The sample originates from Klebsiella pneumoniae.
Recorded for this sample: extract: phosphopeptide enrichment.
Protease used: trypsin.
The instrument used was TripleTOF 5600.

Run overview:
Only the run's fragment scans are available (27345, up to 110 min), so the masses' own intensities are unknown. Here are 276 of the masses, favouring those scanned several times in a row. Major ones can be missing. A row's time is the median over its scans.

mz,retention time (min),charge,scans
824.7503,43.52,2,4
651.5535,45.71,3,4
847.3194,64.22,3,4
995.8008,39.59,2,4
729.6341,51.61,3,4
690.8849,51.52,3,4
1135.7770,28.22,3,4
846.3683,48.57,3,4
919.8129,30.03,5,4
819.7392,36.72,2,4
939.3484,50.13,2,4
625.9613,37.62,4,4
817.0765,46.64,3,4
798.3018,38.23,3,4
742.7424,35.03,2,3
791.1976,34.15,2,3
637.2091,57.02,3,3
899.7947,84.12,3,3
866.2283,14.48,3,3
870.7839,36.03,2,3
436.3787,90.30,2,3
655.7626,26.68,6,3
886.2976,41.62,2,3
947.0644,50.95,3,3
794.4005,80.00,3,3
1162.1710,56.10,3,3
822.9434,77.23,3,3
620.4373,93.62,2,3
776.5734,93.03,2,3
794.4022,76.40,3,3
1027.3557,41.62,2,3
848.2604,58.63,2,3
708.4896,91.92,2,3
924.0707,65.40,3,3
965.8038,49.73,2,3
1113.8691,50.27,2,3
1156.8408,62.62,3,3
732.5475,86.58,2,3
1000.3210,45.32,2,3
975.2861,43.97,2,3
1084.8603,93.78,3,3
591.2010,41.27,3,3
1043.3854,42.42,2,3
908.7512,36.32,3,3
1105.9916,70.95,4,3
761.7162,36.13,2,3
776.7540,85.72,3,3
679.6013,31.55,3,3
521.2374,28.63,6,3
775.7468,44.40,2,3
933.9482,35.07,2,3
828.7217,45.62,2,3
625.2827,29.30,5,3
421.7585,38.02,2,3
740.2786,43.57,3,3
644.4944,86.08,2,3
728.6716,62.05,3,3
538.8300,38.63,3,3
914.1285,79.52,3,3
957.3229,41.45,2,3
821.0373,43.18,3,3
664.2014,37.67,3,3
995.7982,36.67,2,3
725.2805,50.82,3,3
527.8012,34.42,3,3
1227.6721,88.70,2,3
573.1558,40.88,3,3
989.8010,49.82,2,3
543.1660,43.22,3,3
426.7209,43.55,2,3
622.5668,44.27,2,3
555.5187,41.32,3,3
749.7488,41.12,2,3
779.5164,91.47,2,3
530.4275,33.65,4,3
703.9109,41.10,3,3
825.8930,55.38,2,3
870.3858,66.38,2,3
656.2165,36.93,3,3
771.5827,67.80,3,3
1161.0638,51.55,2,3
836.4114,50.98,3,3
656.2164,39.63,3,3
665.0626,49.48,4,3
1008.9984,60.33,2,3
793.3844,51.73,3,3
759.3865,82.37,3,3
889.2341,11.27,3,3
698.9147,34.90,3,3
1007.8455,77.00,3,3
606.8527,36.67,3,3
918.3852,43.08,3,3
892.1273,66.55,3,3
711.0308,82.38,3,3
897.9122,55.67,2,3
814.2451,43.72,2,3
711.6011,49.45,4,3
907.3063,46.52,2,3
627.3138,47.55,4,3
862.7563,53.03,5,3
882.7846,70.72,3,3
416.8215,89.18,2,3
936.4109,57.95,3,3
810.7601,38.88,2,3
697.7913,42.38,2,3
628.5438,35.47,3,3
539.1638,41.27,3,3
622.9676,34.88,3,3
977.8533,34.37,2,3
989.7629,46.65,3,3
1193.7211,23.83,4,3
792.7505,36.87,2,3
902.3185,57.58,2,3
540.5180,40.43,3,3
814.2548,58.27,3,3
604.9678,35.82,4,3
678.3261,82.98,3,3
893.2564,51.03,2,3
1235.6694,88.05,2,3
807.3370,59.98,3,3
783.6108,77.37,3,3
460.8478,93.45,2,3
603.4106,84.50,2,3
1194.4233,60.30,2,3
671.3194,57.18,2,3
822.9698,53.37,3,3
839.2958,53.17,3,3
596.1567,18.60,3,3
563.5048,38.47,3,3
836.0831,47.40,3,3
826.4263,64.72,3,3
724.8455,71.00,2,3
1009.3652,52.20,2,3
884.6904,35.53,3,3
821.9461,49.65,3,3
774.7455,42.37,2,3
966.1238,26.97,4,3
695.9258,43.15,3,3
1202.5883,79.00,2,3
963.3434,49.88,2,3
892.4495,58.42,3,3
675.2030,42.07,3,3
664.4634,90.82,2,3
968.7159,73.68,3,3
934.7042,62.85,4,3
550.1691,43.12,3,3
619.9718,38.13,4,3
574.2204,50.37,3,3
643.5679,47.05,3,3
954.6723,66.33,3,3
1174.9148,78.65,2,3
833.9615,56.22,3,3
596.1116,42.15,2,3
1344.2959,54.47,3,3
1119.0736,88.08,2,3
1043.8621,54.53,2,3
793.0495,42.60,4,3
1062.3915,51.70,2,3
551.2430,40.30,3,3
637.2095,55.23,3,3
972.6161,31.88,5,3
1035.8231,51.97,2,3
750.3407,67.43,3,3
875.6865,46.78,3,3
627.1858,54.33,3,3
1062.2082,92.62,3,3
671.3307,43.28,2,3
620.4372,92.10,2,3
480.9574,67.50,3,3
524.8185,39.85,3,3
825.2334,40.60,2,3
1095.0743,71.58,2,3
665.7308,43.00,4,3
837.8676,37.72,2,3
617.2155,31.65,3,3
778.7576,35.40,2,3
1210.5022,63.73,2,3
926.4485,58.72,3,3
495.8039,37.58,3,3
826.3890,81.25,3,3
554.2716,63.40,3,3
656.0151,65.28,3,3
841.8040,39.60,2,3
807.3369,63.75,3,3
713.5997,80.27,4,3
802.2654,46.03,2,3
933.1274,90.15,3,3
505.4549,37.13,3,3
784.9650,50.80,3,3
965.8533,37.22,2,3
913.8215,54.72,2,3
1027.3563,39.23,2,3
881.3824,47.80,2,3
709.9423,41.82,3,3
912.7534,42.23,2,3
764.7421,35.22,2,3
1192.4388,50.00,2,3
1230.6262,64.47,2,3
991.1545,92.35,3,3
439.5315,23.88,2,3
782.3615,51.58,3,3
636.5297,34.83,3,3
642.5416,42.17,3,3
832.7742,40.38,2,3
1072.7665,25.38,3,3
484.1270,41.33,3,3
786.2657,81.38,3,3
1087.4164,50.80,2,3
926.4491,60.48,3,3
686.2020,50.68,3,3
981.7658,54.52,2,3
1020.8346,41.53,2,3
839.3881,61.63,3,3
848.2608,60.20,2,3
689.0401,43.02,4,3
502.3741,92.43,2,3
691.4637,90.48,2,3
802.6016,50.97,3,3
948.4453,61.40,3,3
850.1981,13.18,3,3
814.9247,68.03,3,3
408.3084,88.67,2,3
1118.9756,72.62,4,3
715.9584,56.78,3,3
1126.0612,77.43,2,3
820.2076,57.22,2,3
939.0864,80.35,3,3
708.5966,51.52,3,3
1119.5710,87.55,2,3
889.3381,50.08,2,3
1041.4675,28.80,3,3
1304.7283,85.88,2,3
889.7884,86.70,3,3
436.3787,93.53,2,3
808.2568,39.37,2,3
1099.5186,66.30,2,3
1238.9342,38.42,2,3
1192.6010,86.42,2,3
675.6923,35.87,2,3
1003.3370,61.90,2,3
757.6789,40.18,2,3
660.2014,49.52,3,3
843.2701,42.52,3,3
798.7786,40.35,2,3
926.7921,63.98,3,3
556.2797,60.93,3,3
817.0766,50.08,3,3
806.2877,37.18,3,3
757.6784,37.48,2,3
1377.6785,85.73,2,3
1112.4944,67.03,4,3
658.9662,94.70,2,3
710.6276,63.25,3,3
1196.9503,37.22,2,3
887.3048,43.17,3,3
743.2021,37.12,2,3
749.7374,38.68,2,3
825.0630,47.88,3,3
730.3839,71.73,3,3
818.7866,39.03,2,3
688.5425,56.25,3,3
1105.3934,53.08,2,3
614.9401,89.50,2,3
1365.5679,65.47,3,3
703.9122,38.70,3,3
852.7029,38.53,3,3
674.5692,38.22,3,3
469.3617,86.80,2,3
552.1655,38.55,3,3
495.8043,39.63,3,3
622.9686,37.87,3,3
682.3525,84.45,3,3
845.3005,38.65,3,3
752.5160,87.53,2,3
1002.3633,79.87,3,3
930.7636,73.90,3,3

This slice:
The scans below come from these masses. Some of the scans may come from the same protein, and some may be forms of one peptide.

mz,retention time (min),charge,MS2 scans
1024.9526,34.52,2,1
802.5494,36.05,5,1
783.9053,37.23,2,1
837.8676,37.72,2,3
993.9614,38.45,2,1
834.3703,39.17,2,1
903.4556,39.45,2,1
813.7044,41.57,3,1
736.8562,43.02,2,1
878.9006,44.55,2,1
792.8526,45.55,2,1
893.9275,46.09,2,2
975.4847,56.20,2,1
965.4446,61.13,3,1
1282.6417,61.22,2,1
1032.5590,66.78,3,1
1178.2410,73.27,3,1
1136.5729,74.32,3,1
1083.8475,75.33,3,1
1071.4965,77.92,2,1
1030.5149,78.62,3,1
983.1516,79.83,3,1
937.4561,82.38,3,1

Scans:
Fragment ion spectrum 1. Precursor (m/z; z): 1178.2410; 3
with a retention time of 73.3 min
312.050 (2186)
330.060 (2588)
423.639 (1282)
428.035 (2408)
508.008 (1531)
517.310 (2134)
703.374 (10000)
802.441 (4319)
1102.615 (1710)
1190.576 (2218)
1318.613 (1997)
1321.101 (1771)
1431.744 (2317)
Top hit: KGTLIDVEVFVNC(+57.02)QYGYDIQC(+57.02)EVVGETGIAR
Estimated confidence: 60%
Peak labels: 517.31 (y5), 703.37 (y7), 802.44 (y8), 1190.58 (y11), 1102.62 (b10)

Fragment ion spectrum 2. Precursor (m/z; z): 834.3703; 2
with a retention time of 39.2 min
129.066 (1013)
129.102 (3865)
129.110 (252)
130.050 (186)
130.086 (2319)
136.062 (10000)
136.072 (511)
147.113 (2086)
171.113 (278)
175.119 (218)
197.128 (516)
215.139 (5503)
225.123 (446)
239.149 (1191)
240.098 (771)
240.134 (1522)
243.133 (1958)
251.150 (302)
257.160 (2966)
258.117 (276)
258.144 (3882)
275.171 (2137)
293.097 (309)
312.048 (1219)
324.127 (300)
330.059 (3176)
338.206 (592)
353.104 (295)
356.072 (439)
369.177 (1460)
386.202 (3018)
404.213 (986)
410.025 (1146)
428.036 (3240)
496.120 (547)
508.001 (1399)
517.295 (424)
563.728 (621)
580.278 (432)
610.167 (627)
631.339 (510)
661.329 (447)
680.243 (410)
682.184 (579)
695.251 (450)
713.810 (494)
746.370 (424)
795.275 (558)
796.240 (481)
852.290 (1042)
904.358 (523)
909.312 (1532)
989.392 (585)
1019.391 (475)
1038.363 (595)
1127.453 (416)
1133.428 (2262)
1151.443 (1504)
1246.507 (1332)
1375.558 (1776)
Top hit: EILGEHY(+79.97)DNIEQK
Estimated confidence: 99%
Peak labels: 147.11 (y1), 275.17 (y2), 404.21 (y3), 517.30 (y4), 631.34 (y5), 746.37 (y6), 989.39 (y7), 563.73 (y8++), 243.13 (b2), 1151.44 (b9), 129.10 (y1-H2O), 130.09 (y1-NH3), 257.16 (y2-H2O), 258.14 (y2-NH3), 386.20 (y3-H2O), 225.12 (b2-H2O), 338.21 (b3-H2O), 661.33 (b6-H2O), 904.36 (b7-H2O), 1019.39 (b8-H2O), 1133.43 (b9-H2O), 1246.51 (b10-H2O), 1375.56 (b11-H2O), 215.14 (a2), 171.11 (LG internal), 324.13 (GEH internal), 496.12 (HY(+79.97)D internal), 610.17 (HY(+79.97)DN internal)

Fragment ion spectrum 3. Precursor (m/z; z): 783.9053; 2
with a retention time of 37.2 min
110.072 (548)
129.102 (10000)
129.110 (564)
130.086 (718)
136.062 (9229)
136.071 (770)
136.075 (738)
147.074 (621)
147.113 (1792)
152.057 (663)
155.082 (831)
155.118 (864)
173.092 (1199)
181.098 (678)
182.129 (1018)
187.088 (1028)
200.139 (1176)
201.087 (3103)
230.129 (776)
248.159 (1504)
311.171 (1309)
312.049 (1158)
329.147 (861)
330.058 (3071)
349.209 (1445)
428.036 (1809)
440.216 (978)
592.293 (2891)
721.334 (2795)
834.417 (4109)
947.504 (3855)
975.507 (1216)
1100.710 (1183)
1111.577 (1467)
Top hit: KAEQYLLENETTK
Estimated confidence: 99%
Peak labels: 147.11 (y1), 248.16 (y2), 349.21 (y3), 592.29 (y5), 721.33 (y6), 834.42 (y7), 947.50 (y8), 200.14 (b2), 975.51 (b8), 129.10 (y1-H2O), 130.09 (y1-NH3), 182.13 (b2-H2O), 311.17 (b3-H2O), 440.22 (b4-NH3), 329.15 (AEQ internal), 136.08 (Imm-Y)

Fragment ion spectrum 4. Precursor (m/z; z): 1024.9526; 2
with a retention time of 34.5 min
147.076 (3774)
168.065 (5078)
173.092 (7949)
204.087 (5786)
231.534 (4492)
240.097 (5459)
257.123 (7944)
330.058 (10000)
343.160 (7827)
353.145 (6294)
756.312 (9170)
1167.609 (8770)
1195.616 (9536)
Top hit: LNDLENRPAATPGS(+79.97)EEQQ
Estimated confidence: 60%
Peak labels: 147.08 (y1), 343.16 (b3), 1195.62 (b11), 257.12 (y2-H2O), 756.31 (y7-H3PO4), 1167.61 (a11)

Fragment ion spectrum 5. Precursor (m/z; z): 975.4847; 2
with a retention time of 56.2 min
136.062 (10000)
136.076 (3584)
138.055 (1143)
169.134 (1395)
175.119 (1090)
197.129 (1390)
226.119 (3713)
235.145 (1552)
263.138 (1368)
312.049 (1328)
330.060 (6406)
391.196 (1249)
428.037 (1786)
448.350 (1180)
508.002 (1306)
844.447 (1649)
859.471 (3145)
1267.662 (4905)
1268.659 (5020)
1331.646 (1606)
Top hit: YVQIDPEM(+15.99)VSVQLEQR
Estimated confidence: 90%
Peak labels: 175.12 (y1), 859.47 (y7), 1331.65 (y11), 263.14 (b2), 391.20 (b3), 1267.66 (y11-CH4SO), 235.15 (a2), 136.08 (Imm-Y), 1268.66 (y11-CH4SO iso1)

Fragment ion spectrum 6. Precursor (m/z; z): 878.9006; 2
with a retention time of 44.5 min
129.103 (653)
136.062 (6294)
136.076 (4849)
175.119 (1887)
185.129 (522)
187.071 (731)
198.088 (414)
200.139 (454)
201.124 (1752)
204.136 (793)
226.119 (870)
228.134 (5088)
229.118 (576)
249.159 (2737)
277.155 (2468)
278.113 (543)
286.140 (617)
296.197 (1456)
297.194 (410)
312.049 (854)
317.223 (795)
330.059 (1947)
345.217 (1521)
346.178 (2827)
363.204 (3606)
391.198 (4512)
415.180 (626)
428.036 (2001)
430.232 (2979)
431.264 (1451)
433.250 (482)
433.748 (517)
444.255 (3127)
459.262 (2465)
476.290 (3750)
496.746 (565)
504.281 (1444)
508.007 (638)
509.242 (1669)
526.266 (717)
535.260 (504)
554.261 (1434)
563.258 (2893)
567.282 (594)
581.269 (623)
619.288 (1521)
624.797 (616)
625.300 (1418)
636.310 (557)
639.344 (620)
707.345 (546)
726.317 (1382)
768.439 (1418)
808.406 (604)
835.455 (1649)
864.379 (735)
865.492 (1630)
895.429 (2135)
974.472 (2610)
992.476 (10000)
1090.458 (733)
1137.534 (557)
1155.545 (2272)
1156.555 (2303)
Top hit: GGIYLYPSTAS(+79.97)HPEGK
Estimated confidence: 90%
Peak labels: 204.14 (y2), 430.23 (y4), 567.28 (y5), 1090.46 (y10), 228.13 (b3), 391.20 (b4), 504.28 (b5), 129.10 (y1-H2O), 636.31 (y6-H3PO4), 707.35 (y7-H3PO4), 808.41 (y8-H3PO4), 895.43 (y9-H3PO4), 992.48 (y10-H3PO4), 496.75 (y10-H3PO4++), 1155.55 (y11-H3PO4), 200.14 (a3), 363.20 (a4), 476.29 (a5), 286.14 (PST internal), 136.08 (Imm-Y), 1156.56 (y11-H3PO4 iso1)

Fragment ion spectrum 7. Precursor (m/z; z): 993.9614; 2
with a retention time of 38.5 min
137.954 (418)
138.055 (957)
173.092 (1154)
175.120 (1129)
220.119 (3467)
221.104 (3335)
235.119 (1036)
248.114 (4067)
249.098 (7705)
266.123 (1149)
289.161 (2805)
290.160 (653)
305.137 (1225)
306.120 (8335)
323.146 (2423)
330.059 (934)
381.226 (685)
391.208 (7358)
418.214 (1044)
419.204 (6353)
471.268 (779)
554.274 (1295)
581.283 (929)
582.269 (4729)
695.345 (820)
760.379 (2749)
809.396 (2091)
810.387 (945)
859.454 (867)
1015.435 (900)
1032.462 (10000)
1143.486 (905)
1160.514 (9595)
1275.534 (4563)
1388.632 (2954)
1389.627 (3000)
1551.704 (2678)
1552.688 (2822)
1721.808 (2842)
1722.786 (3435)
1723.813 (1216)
Top hit: QHGLYIDGAPC(+57.02)AAQSENR
Estimated confidence: 99%
Peak labels: 175.12 (y1), 289.16 (y2), 1032.46 (y9), 1160.51 (y11), 1275.53 (y12), 1388.63 (y13), 1551.70 (y14), 1721.81 (y16), 266.12 (b2), 323.15 (b3), 1015.44 (y9-NH3), 1143.49 (y11-NH3), 248.11 (b2-H2O), 249.10 (b2-NH3), 305.14 (b3-H2O), 306.12 (b3-NH3), 418.21 (b4-H2O), 419.20 (b4-NH3), 581.28 (b5-H2O), 582.27 (b5-NH3), 695.35 (b6-NH3), 809.40 (b7-H2O), 810.39 (b7-NH3), 1552.69 (b15-NH3), 1389.63 (y13 iso1)

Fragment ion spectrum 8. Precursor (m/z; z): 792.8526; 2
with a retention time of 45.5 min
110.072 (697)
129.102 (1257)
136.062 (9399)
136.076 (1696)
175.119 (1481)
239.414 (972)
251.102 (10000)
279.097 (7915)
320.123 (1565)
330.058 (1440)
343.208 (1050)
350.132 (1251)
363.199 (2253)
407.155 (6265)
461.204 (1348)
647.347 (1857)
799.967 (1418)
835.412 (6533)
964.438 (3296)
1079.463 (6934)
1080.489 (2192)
Top hit: DYAGVDEGMNGLSTR
Estimated confidence: 99%
Peak labels: 175.12 (y1), 363.20 (y3), 647.35 (y6), 835.41 (y8), 279.10 (b2), 350.13 (b3), 407.16 (b4), 251.10 (a2), 136.08 (Imm-Y)

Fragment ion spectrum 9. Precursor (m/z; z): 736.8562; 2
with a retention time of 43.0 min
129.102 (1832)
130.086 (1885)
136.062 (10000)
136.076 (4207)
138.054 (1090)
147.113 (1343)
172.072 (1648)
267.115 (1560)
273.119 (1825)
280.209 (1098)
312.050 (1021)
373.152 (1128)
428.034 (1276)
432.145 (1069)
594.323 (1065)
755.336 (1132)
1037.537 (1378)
Top hit: GNTYSINEGNYIK
Estimated confidence: 90%
Peak labels: 147.11 (y1), 594.32 (y5), 172.07 (b2), 273.12 (b3), 129.10 (y1-H2O), 130.09 (y1-NH3), 136.08 (Imm-Y)

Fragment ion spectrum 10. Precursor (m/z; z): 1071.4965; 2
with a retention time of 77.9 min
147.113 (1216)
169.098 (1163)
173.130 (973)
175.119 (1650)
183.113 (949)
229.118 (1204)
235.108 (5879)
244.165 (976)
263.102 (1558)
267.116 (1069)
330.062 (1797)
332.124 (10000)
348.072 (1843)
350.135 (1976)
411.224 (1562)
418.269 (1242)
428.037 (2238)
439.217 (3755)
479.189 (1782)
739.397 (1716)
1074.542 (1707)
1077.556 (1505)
Top hit: DFSFISQQN(+0.98)GMFSFSGLTK
Estimated confidence: 85%
Peak labels: 147.11 (y1), 418.27 (y4), 739.40 (y7), 1074.54 (y10), 263.10 (b2), 350.14 (b3), 332.12 (b3-H2O), 479.19 (b4-H2O), 235.11 (a2)

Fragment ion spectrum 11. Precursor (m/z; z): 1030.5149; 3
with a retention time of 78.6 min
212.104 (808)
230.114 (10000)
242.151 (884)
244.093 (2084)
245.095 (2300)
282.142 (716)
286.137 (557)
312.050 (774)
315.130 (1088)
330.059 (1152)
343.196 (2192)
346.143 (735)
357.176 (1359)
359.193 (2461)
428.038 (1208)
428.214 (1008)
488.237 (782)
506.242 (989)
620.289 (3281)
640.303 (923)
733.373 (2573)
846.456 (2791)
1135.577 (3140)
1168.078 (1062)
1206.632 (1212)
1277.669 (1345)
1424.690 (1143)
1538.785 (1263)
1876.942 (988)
Top hit: TQLQDAVPM(+15.99)TLGQEFHAFNVLLNEETK
Estimated confidence: 90%
Peak labels: 506.24 (y4), 620.29 (y5), 733.37 (y6), 846.46 (y7), 1206.63 (y10), 1277.67 (y11), 230.11 (b2), 343.20 (b3), 359.19 (y3-H2O), 488.24 (y4-H2O), 212.10 (b2-H2O), 242.15 (QL internal), 244.09 (QD internal), 245.10 (PM(+15.99) internal), 286.14 (DAV internal), 315.13 (QDA internal), 346.14 (PM(+15.99)T internal), 357.18 (LQD internal), 428.21 (LQDA internal)

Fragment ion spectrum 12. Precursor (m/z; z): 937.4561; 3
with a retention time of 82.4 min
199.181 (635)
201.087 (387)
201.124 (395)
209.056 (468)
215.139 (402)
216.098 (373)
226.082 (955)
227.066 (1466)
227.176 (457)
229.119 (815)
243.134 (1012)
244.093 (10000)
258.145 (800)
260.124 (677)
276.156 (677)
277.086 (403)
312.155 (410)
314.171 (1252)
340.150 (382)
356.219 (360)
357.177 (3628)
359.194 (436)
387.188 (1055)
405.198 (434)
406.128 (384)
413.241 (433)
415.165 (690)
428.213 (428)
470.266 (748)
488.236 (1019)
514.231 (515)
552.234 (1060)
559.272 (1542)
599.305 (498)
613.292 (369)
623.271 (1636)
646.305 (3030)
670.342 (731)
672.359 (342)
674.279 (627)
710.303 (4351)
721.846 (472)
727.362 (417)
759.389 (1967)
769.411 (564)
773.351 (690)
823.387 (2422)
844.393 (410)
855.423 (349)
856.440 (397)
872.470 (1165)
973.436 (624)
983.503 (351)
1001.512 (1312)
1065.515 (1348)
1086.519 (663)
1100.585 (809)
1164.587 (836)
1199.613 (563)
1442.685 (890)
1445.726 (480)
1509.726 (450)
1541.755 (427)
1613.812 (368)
Top hit: no peptide assigned

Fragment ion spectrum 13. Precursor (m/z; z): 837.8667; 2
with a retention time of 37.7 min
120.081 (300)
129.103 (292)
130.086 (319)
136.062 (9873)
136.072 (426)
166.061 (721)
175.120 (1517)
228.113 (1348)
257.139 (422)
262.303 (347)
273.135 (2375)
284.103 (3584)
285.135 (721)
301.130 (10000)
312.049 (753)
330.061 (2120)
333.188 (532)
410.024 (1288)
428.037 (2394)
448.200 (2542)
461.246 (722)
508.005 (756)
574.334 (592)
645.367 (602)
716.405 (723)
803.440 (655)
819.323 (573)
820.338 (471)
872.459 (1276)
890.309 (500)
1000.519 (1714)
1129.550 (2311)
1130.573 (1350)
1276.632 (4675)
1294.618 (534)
Top hit: YHFEQS(+79.97)SAAIQSAR
Estimated confidence: 90%
Could also be: YHFEQSS(+79.97)AAIQSAR, 5%
Peak labels (first sequence): 175.12 (y1), 333.19 (y3), 461.25 (y4), 574.33 (y5), 645.37 (y6), 716.41 (y7), 803.44 (y8), 301.13 (b2), 448.20 (b3), 872.46 (y9-H3PO4), 1000.52 (y10-H3PO4), 1129.55 (y11-H3PO4), 1276.63 (y12-H3PO4), 273.14 (a2), 257.14 (HF-CO internal), 285.14 (HF internal), 120.08 (Imm-F)

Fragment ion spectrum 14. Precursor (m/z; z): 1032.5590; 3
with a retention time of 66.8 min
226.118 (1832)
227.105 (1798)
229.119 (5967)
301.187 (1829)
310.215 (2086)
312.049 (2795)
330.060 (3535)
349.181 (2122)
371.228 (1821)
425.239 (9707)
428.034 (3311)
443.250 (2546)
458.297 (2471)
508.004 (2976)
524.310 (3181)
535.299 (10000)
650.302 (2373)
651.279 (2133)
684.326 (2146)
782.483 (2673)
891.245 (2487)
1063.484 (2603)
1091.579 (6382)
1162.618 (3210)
Top hit: DLITVAVEPTDSPVIAQALAGEELKPGPHK
Estimated confidence: 60%
Peak labels: 535.30 (y5), 1091.58 (y10), 1162.62 (y11), 229.12 (b2), 443.25 (b4), 425.24 (b4-H2O), 524.31 (b5-H2O), 310.22 (PVI internal), 371.23 (ELK internal)

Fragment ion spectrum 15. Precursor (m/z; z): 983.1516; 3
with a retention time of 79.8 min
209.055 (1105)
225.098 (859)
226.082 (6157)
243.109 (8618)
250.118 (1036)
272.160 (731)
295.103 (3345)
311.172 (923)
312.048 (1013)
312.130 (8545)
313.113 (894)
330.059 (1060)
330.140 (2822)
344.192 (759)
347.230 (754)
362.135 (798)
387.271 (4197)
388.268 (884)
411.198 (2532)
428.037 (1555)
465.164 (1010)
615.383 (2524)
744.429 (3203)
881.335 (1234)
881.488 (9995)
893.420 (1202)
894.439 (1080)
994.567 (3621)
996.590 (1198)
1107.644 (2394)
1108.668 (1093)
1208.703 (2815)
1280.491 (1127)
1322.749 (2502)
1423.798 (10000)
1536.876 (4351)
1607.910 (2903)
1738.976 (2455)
Top hit: NQSVGENYTTDMAITNTLIHELDVLR
Estimated confidence: 99%
Peak labels: 387.27 (y3), 615.38 (y5), 744.43 (y6), 881.49 (y7), 994.57 (y8), 1107.64 (y9), 1208.70 (y10), 1322.75 (y11), 1423.80 (y12), 1536.88 (y13), 1607.91 (y14), 1738.98 (y15), 243.11 (b2), 330.14 (b3), 225.10 (b2-H2O), 226.08 (b2-NH3), 312.13 (b3-H2O), 313.11 (b3-NH3), 411.20 (b4-H2O)

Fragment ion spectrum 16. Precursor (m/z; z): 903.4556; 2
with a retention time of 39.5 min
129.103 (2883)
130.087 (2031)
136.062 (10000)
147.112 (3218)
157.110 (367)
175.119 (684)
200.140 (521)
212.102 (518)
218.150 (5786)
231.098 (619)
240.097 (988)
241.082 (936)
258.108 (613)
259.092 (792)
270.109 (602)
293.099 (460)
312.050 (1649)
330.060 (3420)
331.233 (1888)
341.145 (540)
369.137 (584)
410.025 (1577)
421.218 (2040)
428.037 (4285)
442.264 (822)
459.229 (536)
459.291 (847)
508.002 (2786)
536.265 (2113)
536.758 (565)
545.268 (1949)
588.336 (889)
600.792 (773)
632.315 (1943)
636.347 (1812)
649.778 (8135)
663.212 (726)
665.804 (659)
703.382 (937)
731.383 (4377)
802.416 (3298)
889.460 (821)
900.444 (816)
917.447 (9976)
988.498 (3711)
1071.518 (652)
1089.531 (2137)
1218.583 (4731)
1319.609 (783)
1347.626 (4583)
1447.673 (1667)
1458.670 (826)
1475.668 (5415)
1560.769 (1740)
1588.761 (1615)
Top hit: RYTPNVADATEEQIAK
Estimated confidence: 99%
Peak labels: 147.11 (y1), 218.15 (y2), 331.23 (y3), 459.29 (y4), 588.34 (y5), 889.46 (y8), 421.22 (b3), 632.32 (b5), 731.38 (b6), 802.42 (b7), 917.45 (b8), 459.23 (b8++), 1089.53 (b10), 545.27 (b10++), 1218.58 (b11), 1347.63 (b12), 1475.67 (b13), 1588.76 (b14), 129.10 (y1-H2O), 130.09 (y1-NH3), 200.14 (y2-H2O), 442.26 (y4-NH3), 1071.52 (b10-H2O), 536.27 (b10-H2O++), 536.76 (b10-NH3++), 600.79 (b11-H2O++), 665.80 (b12-NH3++), 1447.67 (a13), 1560.77 (a14), 212.10 (PN internal), 231.10 (TE internal), 240.10 (EQ-H2O internal), 241.08 (EE-H2O internal), 258.11 (EQ internal), 259.09 (EE internal)

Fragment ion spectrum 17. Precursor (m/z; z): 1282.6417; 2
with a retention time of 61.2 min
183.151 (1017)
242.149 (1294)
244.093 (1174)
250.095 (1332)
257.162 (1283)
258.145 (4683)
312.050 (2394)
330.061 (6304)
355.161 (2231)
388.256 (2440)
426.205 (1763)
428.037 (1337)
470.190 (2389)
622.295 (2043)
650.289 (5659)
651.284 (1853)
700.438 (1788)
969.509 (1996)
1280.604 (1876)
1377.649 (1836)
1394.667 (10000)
Top hit: SPVNDHPLC(+57.02)LFNPQEDAQILQK picked at isotope +1
Estimated confidence: 60%
Peak labels: 388.26 (y3), 700.44 (y6), 650.29 (b6), 1280.60 (b11), 1394.67 (b12), 257.16 (y2-H2O), 258.15 (y2-NH3), 1377.65 (b12-NH3), 622.30 (a6), 242.15 (QI internal), 355.16 (PQE internal), 470.19 (PQED internal)

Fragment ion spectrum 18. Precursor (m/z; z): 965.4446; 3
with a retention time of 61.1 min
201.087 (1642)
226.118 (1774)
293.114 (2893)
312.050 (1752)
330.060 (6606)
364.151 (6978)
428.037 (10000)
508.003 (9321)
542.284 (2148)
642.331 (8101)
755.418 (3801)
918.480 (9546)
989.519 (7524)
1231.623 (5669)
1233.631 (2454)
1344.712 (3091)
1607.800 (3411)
Top hit: AAYEAFQSGM(+15.99)SEFDINQAYLTATGHR
Estimated confidence: 60%
Peak labels: 642.33 (y6), 755.42 (y7), 918.48 (y8), 989.52 (y9), 1231.62 (y11), 1344.71 (y12), 201.09 (EA internal), 293.11 (YE internal), 364.15 (AYE internal)

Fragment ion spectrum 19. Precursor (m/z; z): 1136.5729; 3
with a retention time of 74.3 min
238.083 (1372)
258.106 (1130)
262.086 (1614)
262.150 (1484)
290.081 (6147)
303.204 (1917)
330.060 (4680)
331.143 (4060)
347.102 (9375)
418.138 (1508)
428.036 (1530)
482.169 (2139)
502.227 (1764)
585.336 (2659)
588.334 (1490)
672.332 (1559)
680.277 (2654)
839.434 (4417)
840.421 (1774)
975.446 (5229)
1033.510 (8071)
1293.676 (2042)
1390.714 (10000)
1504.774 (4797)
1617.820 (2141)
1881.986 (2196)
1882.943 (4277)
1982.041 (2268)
Top hit: AVC(+57.02)EGYVYNSIGIVTYLNPFIGHHNGDIVGK picked at isotope +1
Estimated confidence: 85%
Peak labels: 303.20 (y3), 588.33 (y6), 839.43 (y8), 1033.51 (y10), 1293.68 (y12), 1390.71 (y13), 1504.77 (y14), 1617.82 (y15), 1881.99 (y17), 331.14 (b3), 680.28 (b6), 262.09 (C(+57.02)E-CO internal), 290.08 (C(+57.02)E internal), 347.10 (C(+57.02)EG internal)

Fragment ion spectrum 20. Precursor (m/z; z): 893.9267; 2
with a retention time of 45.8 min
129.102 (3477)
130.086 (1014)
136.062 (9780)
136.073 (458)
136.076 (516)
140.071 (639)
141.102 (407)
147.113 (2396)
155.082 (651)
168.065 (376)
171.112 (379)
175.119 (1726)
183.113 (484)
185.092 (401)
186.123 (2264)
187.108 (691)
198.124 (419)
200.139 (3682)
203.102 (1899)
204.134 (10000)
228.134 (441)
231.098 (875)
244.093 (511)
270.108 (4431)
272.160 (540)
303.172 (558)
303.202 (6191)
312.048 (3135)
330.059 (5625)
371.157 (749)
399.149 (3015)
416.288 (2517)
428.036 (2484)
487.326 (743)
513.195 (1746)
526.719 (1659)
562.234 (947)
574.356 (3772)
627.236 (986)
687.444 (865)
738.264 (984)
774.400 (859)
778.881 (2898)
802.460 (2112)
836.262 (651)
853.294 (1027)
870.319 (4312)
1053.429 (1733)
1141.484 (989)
Top hit: TEPGDENNQDISALVGK
Estimated confidence: 98%
Peak labels: 147.11 (y1), 204.13 (y2), 303.20 (y3), 416.29 (y4), 487.33 (y5), 574.36 (y6), 687.44 (y7), 802.46 (y8), 778.88 (y15++), 231.10 (b2), 129.10 (y1-H2O), 130.09 (y1-NH3), 186.12 (y2-H2O), 187.11 (y2-NH3), 203.10 (a2), 270.11 (PGD internal), 272.16 (ISA internal), 399.15 (EPGD internal), 513.20 (PGDEN internal), 627.24 (PGDENN internal)

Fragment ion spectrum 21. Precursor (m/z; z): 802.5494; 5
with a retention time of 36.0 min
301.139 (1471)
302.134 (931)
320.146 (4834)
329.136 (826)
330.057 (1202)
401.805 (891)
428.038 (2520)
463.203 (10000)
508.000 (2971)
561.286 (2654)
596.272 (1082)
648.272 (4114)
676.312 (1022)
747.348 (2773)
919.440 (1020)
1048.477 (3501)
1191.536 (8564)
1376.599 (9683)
Top hit: no reliable match

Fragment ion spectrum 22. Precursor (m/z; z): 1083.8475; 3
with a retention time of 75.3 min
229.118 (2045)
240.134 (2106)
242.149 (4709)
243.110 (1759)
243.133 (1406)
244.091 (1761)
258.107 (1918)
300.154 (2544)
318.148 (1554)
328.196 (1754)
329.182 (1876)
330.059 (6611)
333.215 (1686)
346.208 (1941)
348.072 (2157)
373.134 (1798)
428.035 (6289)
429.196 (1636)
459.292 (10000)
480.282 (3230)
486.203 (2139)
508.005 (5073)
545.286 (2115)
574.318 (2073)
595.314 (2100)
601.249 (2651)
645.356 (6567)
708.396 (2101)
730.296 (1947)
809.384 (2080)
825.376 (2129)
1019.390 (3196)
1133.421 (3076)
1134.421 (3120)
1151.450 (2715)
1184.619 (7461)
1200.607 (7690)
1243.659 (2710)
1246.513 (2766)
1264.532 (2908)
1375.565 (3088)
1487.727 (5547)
Top hit: EILGEHY(+79.97)DNIEQKIEDIDQEIADLQAK
Estimated confidence: 90%
Peak labels: 346.21 (y3), 459.29 (y4), 574.32 (y5), 645.36 (y6), 1243.66 (y11), 1487.73 (y13), 243.13 (b2), 1151.45 (b9), 1264.53 (b10), 825.38 (b13++), 328.20 (y3-H2O), 329.18 (y3-NH3), 1019.39 (b8-H2O), 1133.42 (b9-H2O), 1134.42 (b9-NH3), 1246.51 (b10-H2O), 1375.57 (b11-H2O), 229.12 (DI internal), 242.15 (LQ internal), 244.09 (DQ internal), 258.11 (EQ internal), 300.15 (LGE internal), 373.13 (DQE internal), 429.20 (EIAD internal)

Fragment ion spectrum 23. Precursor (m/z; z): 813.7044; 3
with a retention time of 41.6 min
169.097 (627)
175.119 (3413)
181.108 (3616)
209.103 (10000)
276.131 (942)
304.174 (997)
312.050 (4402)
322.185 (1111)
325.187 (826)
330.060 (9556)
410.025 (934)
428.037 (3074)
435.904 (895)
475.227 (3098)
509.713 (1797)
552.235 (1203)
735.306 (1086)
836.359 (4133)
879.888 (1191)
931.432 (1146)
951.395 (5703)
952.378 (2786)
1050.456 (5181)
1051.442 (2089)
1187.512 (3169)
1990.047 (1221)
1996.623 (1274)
Top hit: HALEETPAFQQHVDTMEQGDR
Estimated confidence: 99%
Peak labels: 175.12 (y1), 475.23 (y4), 735.31 (y6), 836.36 (y7), 951.40 (y8), 1050.46 (y9), 1187.51 (y10), 879.89 (y15++), 209.10 (b2), 322.19 (b3), 304.17 (b3-H2O), 181.11 (a2), 169.10 (PA internal)

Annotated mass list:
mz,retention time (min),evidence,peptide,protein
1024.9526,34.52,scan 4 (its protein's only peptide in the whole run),LNDLENRPAATPGS(+79.97)EEQQ (uncertain),"yqiC, if the peptide is right (rests on one peptide)"
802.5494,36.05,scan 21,unknown,-
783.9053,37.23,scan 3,KAEQYLLENETTK,Aminotransferase (A0A919LRL2)
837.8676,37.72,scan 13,YHFEQS(+79.97)SAAIQSAR (site uncertain),Cytochrome d terminal oxidase subunit 1 (A0A486QDV2)
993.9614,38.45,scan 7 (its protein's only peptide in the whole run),QHGLYIDGAPC(+57.02)AAQSENR,Aldehyde dehydrogenase family protein (A0A485UF23) (rests on one peptide)
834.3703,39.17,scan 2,EILGEHY(+79.97)DNIEQK,proP
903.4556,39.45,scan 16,RYTPNVADATEEQIAK,Cytochrome d terminal oxidase subunit 1 (A0A486QDV2)
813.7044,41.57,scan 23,HALEETPAFQQHVDTMEQGDR,proP
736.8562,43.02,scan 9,GNTYSINEGNYIK,fbp
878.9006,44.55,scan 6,GGIYLYPSTAS(+79.97)HPEGK,fbp
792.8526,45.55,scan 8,DYAGVDEGMNGLSTR,yeaG
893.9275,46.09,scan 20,TEPGDENNQDISALVGK,yeaG
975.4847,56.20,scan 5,YVQIDPEM(+15.99)VSVQLEQR,minE
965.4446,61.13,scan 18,AAYEAFQSGM(+15.99)SEFDINQAYLTATGHR (uncertain),"pepQ, if the peptide is right"
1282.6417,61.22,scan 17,SPVNDHPLC(+57.02)LFNPQEDAQILQK picked at isotope +1 (uncertain),"yeaG, if the peptide is right"
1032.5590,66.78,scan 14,DLITVAVEPTDSPVIAQALAGEELKPGPHK (uncertain),"cysK, if the peptide is right"
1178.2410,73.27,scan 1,KGTLIDVEVFVNC(+57.02)QYGYDIQC(+57.02)EVVGETGIAR (uncertain),"iolG, if the peptide is right"
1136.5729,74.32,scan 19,AVC(+57.02)EGYVYNSIGIVTYLNPFIGHHNGDIVGK picked at isotope +1,aspA
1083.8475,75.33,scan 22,EILGEHY(+79.97)DNIEQKIEDIDQEIADLQAK,proP
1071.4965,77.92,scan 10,DFSFISQQN(+0.98)GMFSFSGLTK,Aminotransferase (A0A919LRL2)
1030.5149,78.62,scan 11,TQLQDAVPM(+15.99)TLGQEFHAFNVLLNEETK,aspA
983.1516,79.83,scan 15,NQSVGENYTTDMAITNTLIHELDVLR,iolG
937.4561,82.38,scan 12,unknown,-

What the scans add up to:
- Scans 2, 22 and 23: 3 peptides of Proline/betaine transporter (proP, A0A060VEQ1). These scans cover residues 219-239 and 461-487 of its 500 residues.
- Scans 3 and 10: 2 peptides of Aminotransferase (KPZU09_25340, A0A919LRL2). These scans cover residues 51-63 and 337-355 of its 396 residues.
- Scans 6 and 9: 2 peptides of Fructose-1,6-bisphosphatase class 1 (fbp, A6THE3). These scans cover residues 200-212 and 254-269 of its 332 residues.
- Scans 8 and 20: 2 peptides of Serine/threonine kinase YeaG (yeaG, W9BP09). These scans cover residues 212-228 and 408-422 of its 644 residues. Scan 17 may belong here too.
- Scans 11 and 19: 2 peptides of Aspartate ammonia-lyase (aspA, A0A332NQ50). These scans cover residues 190-216 and 399-429 of its 478 residues.
- Scans 13 and 16: 2 peptides of Cytochrome d terminal oxidase subunit 1 (cydA_2, A0A486QDV2). These scans cover residues 359-374 and 509-522 of its 522 residues.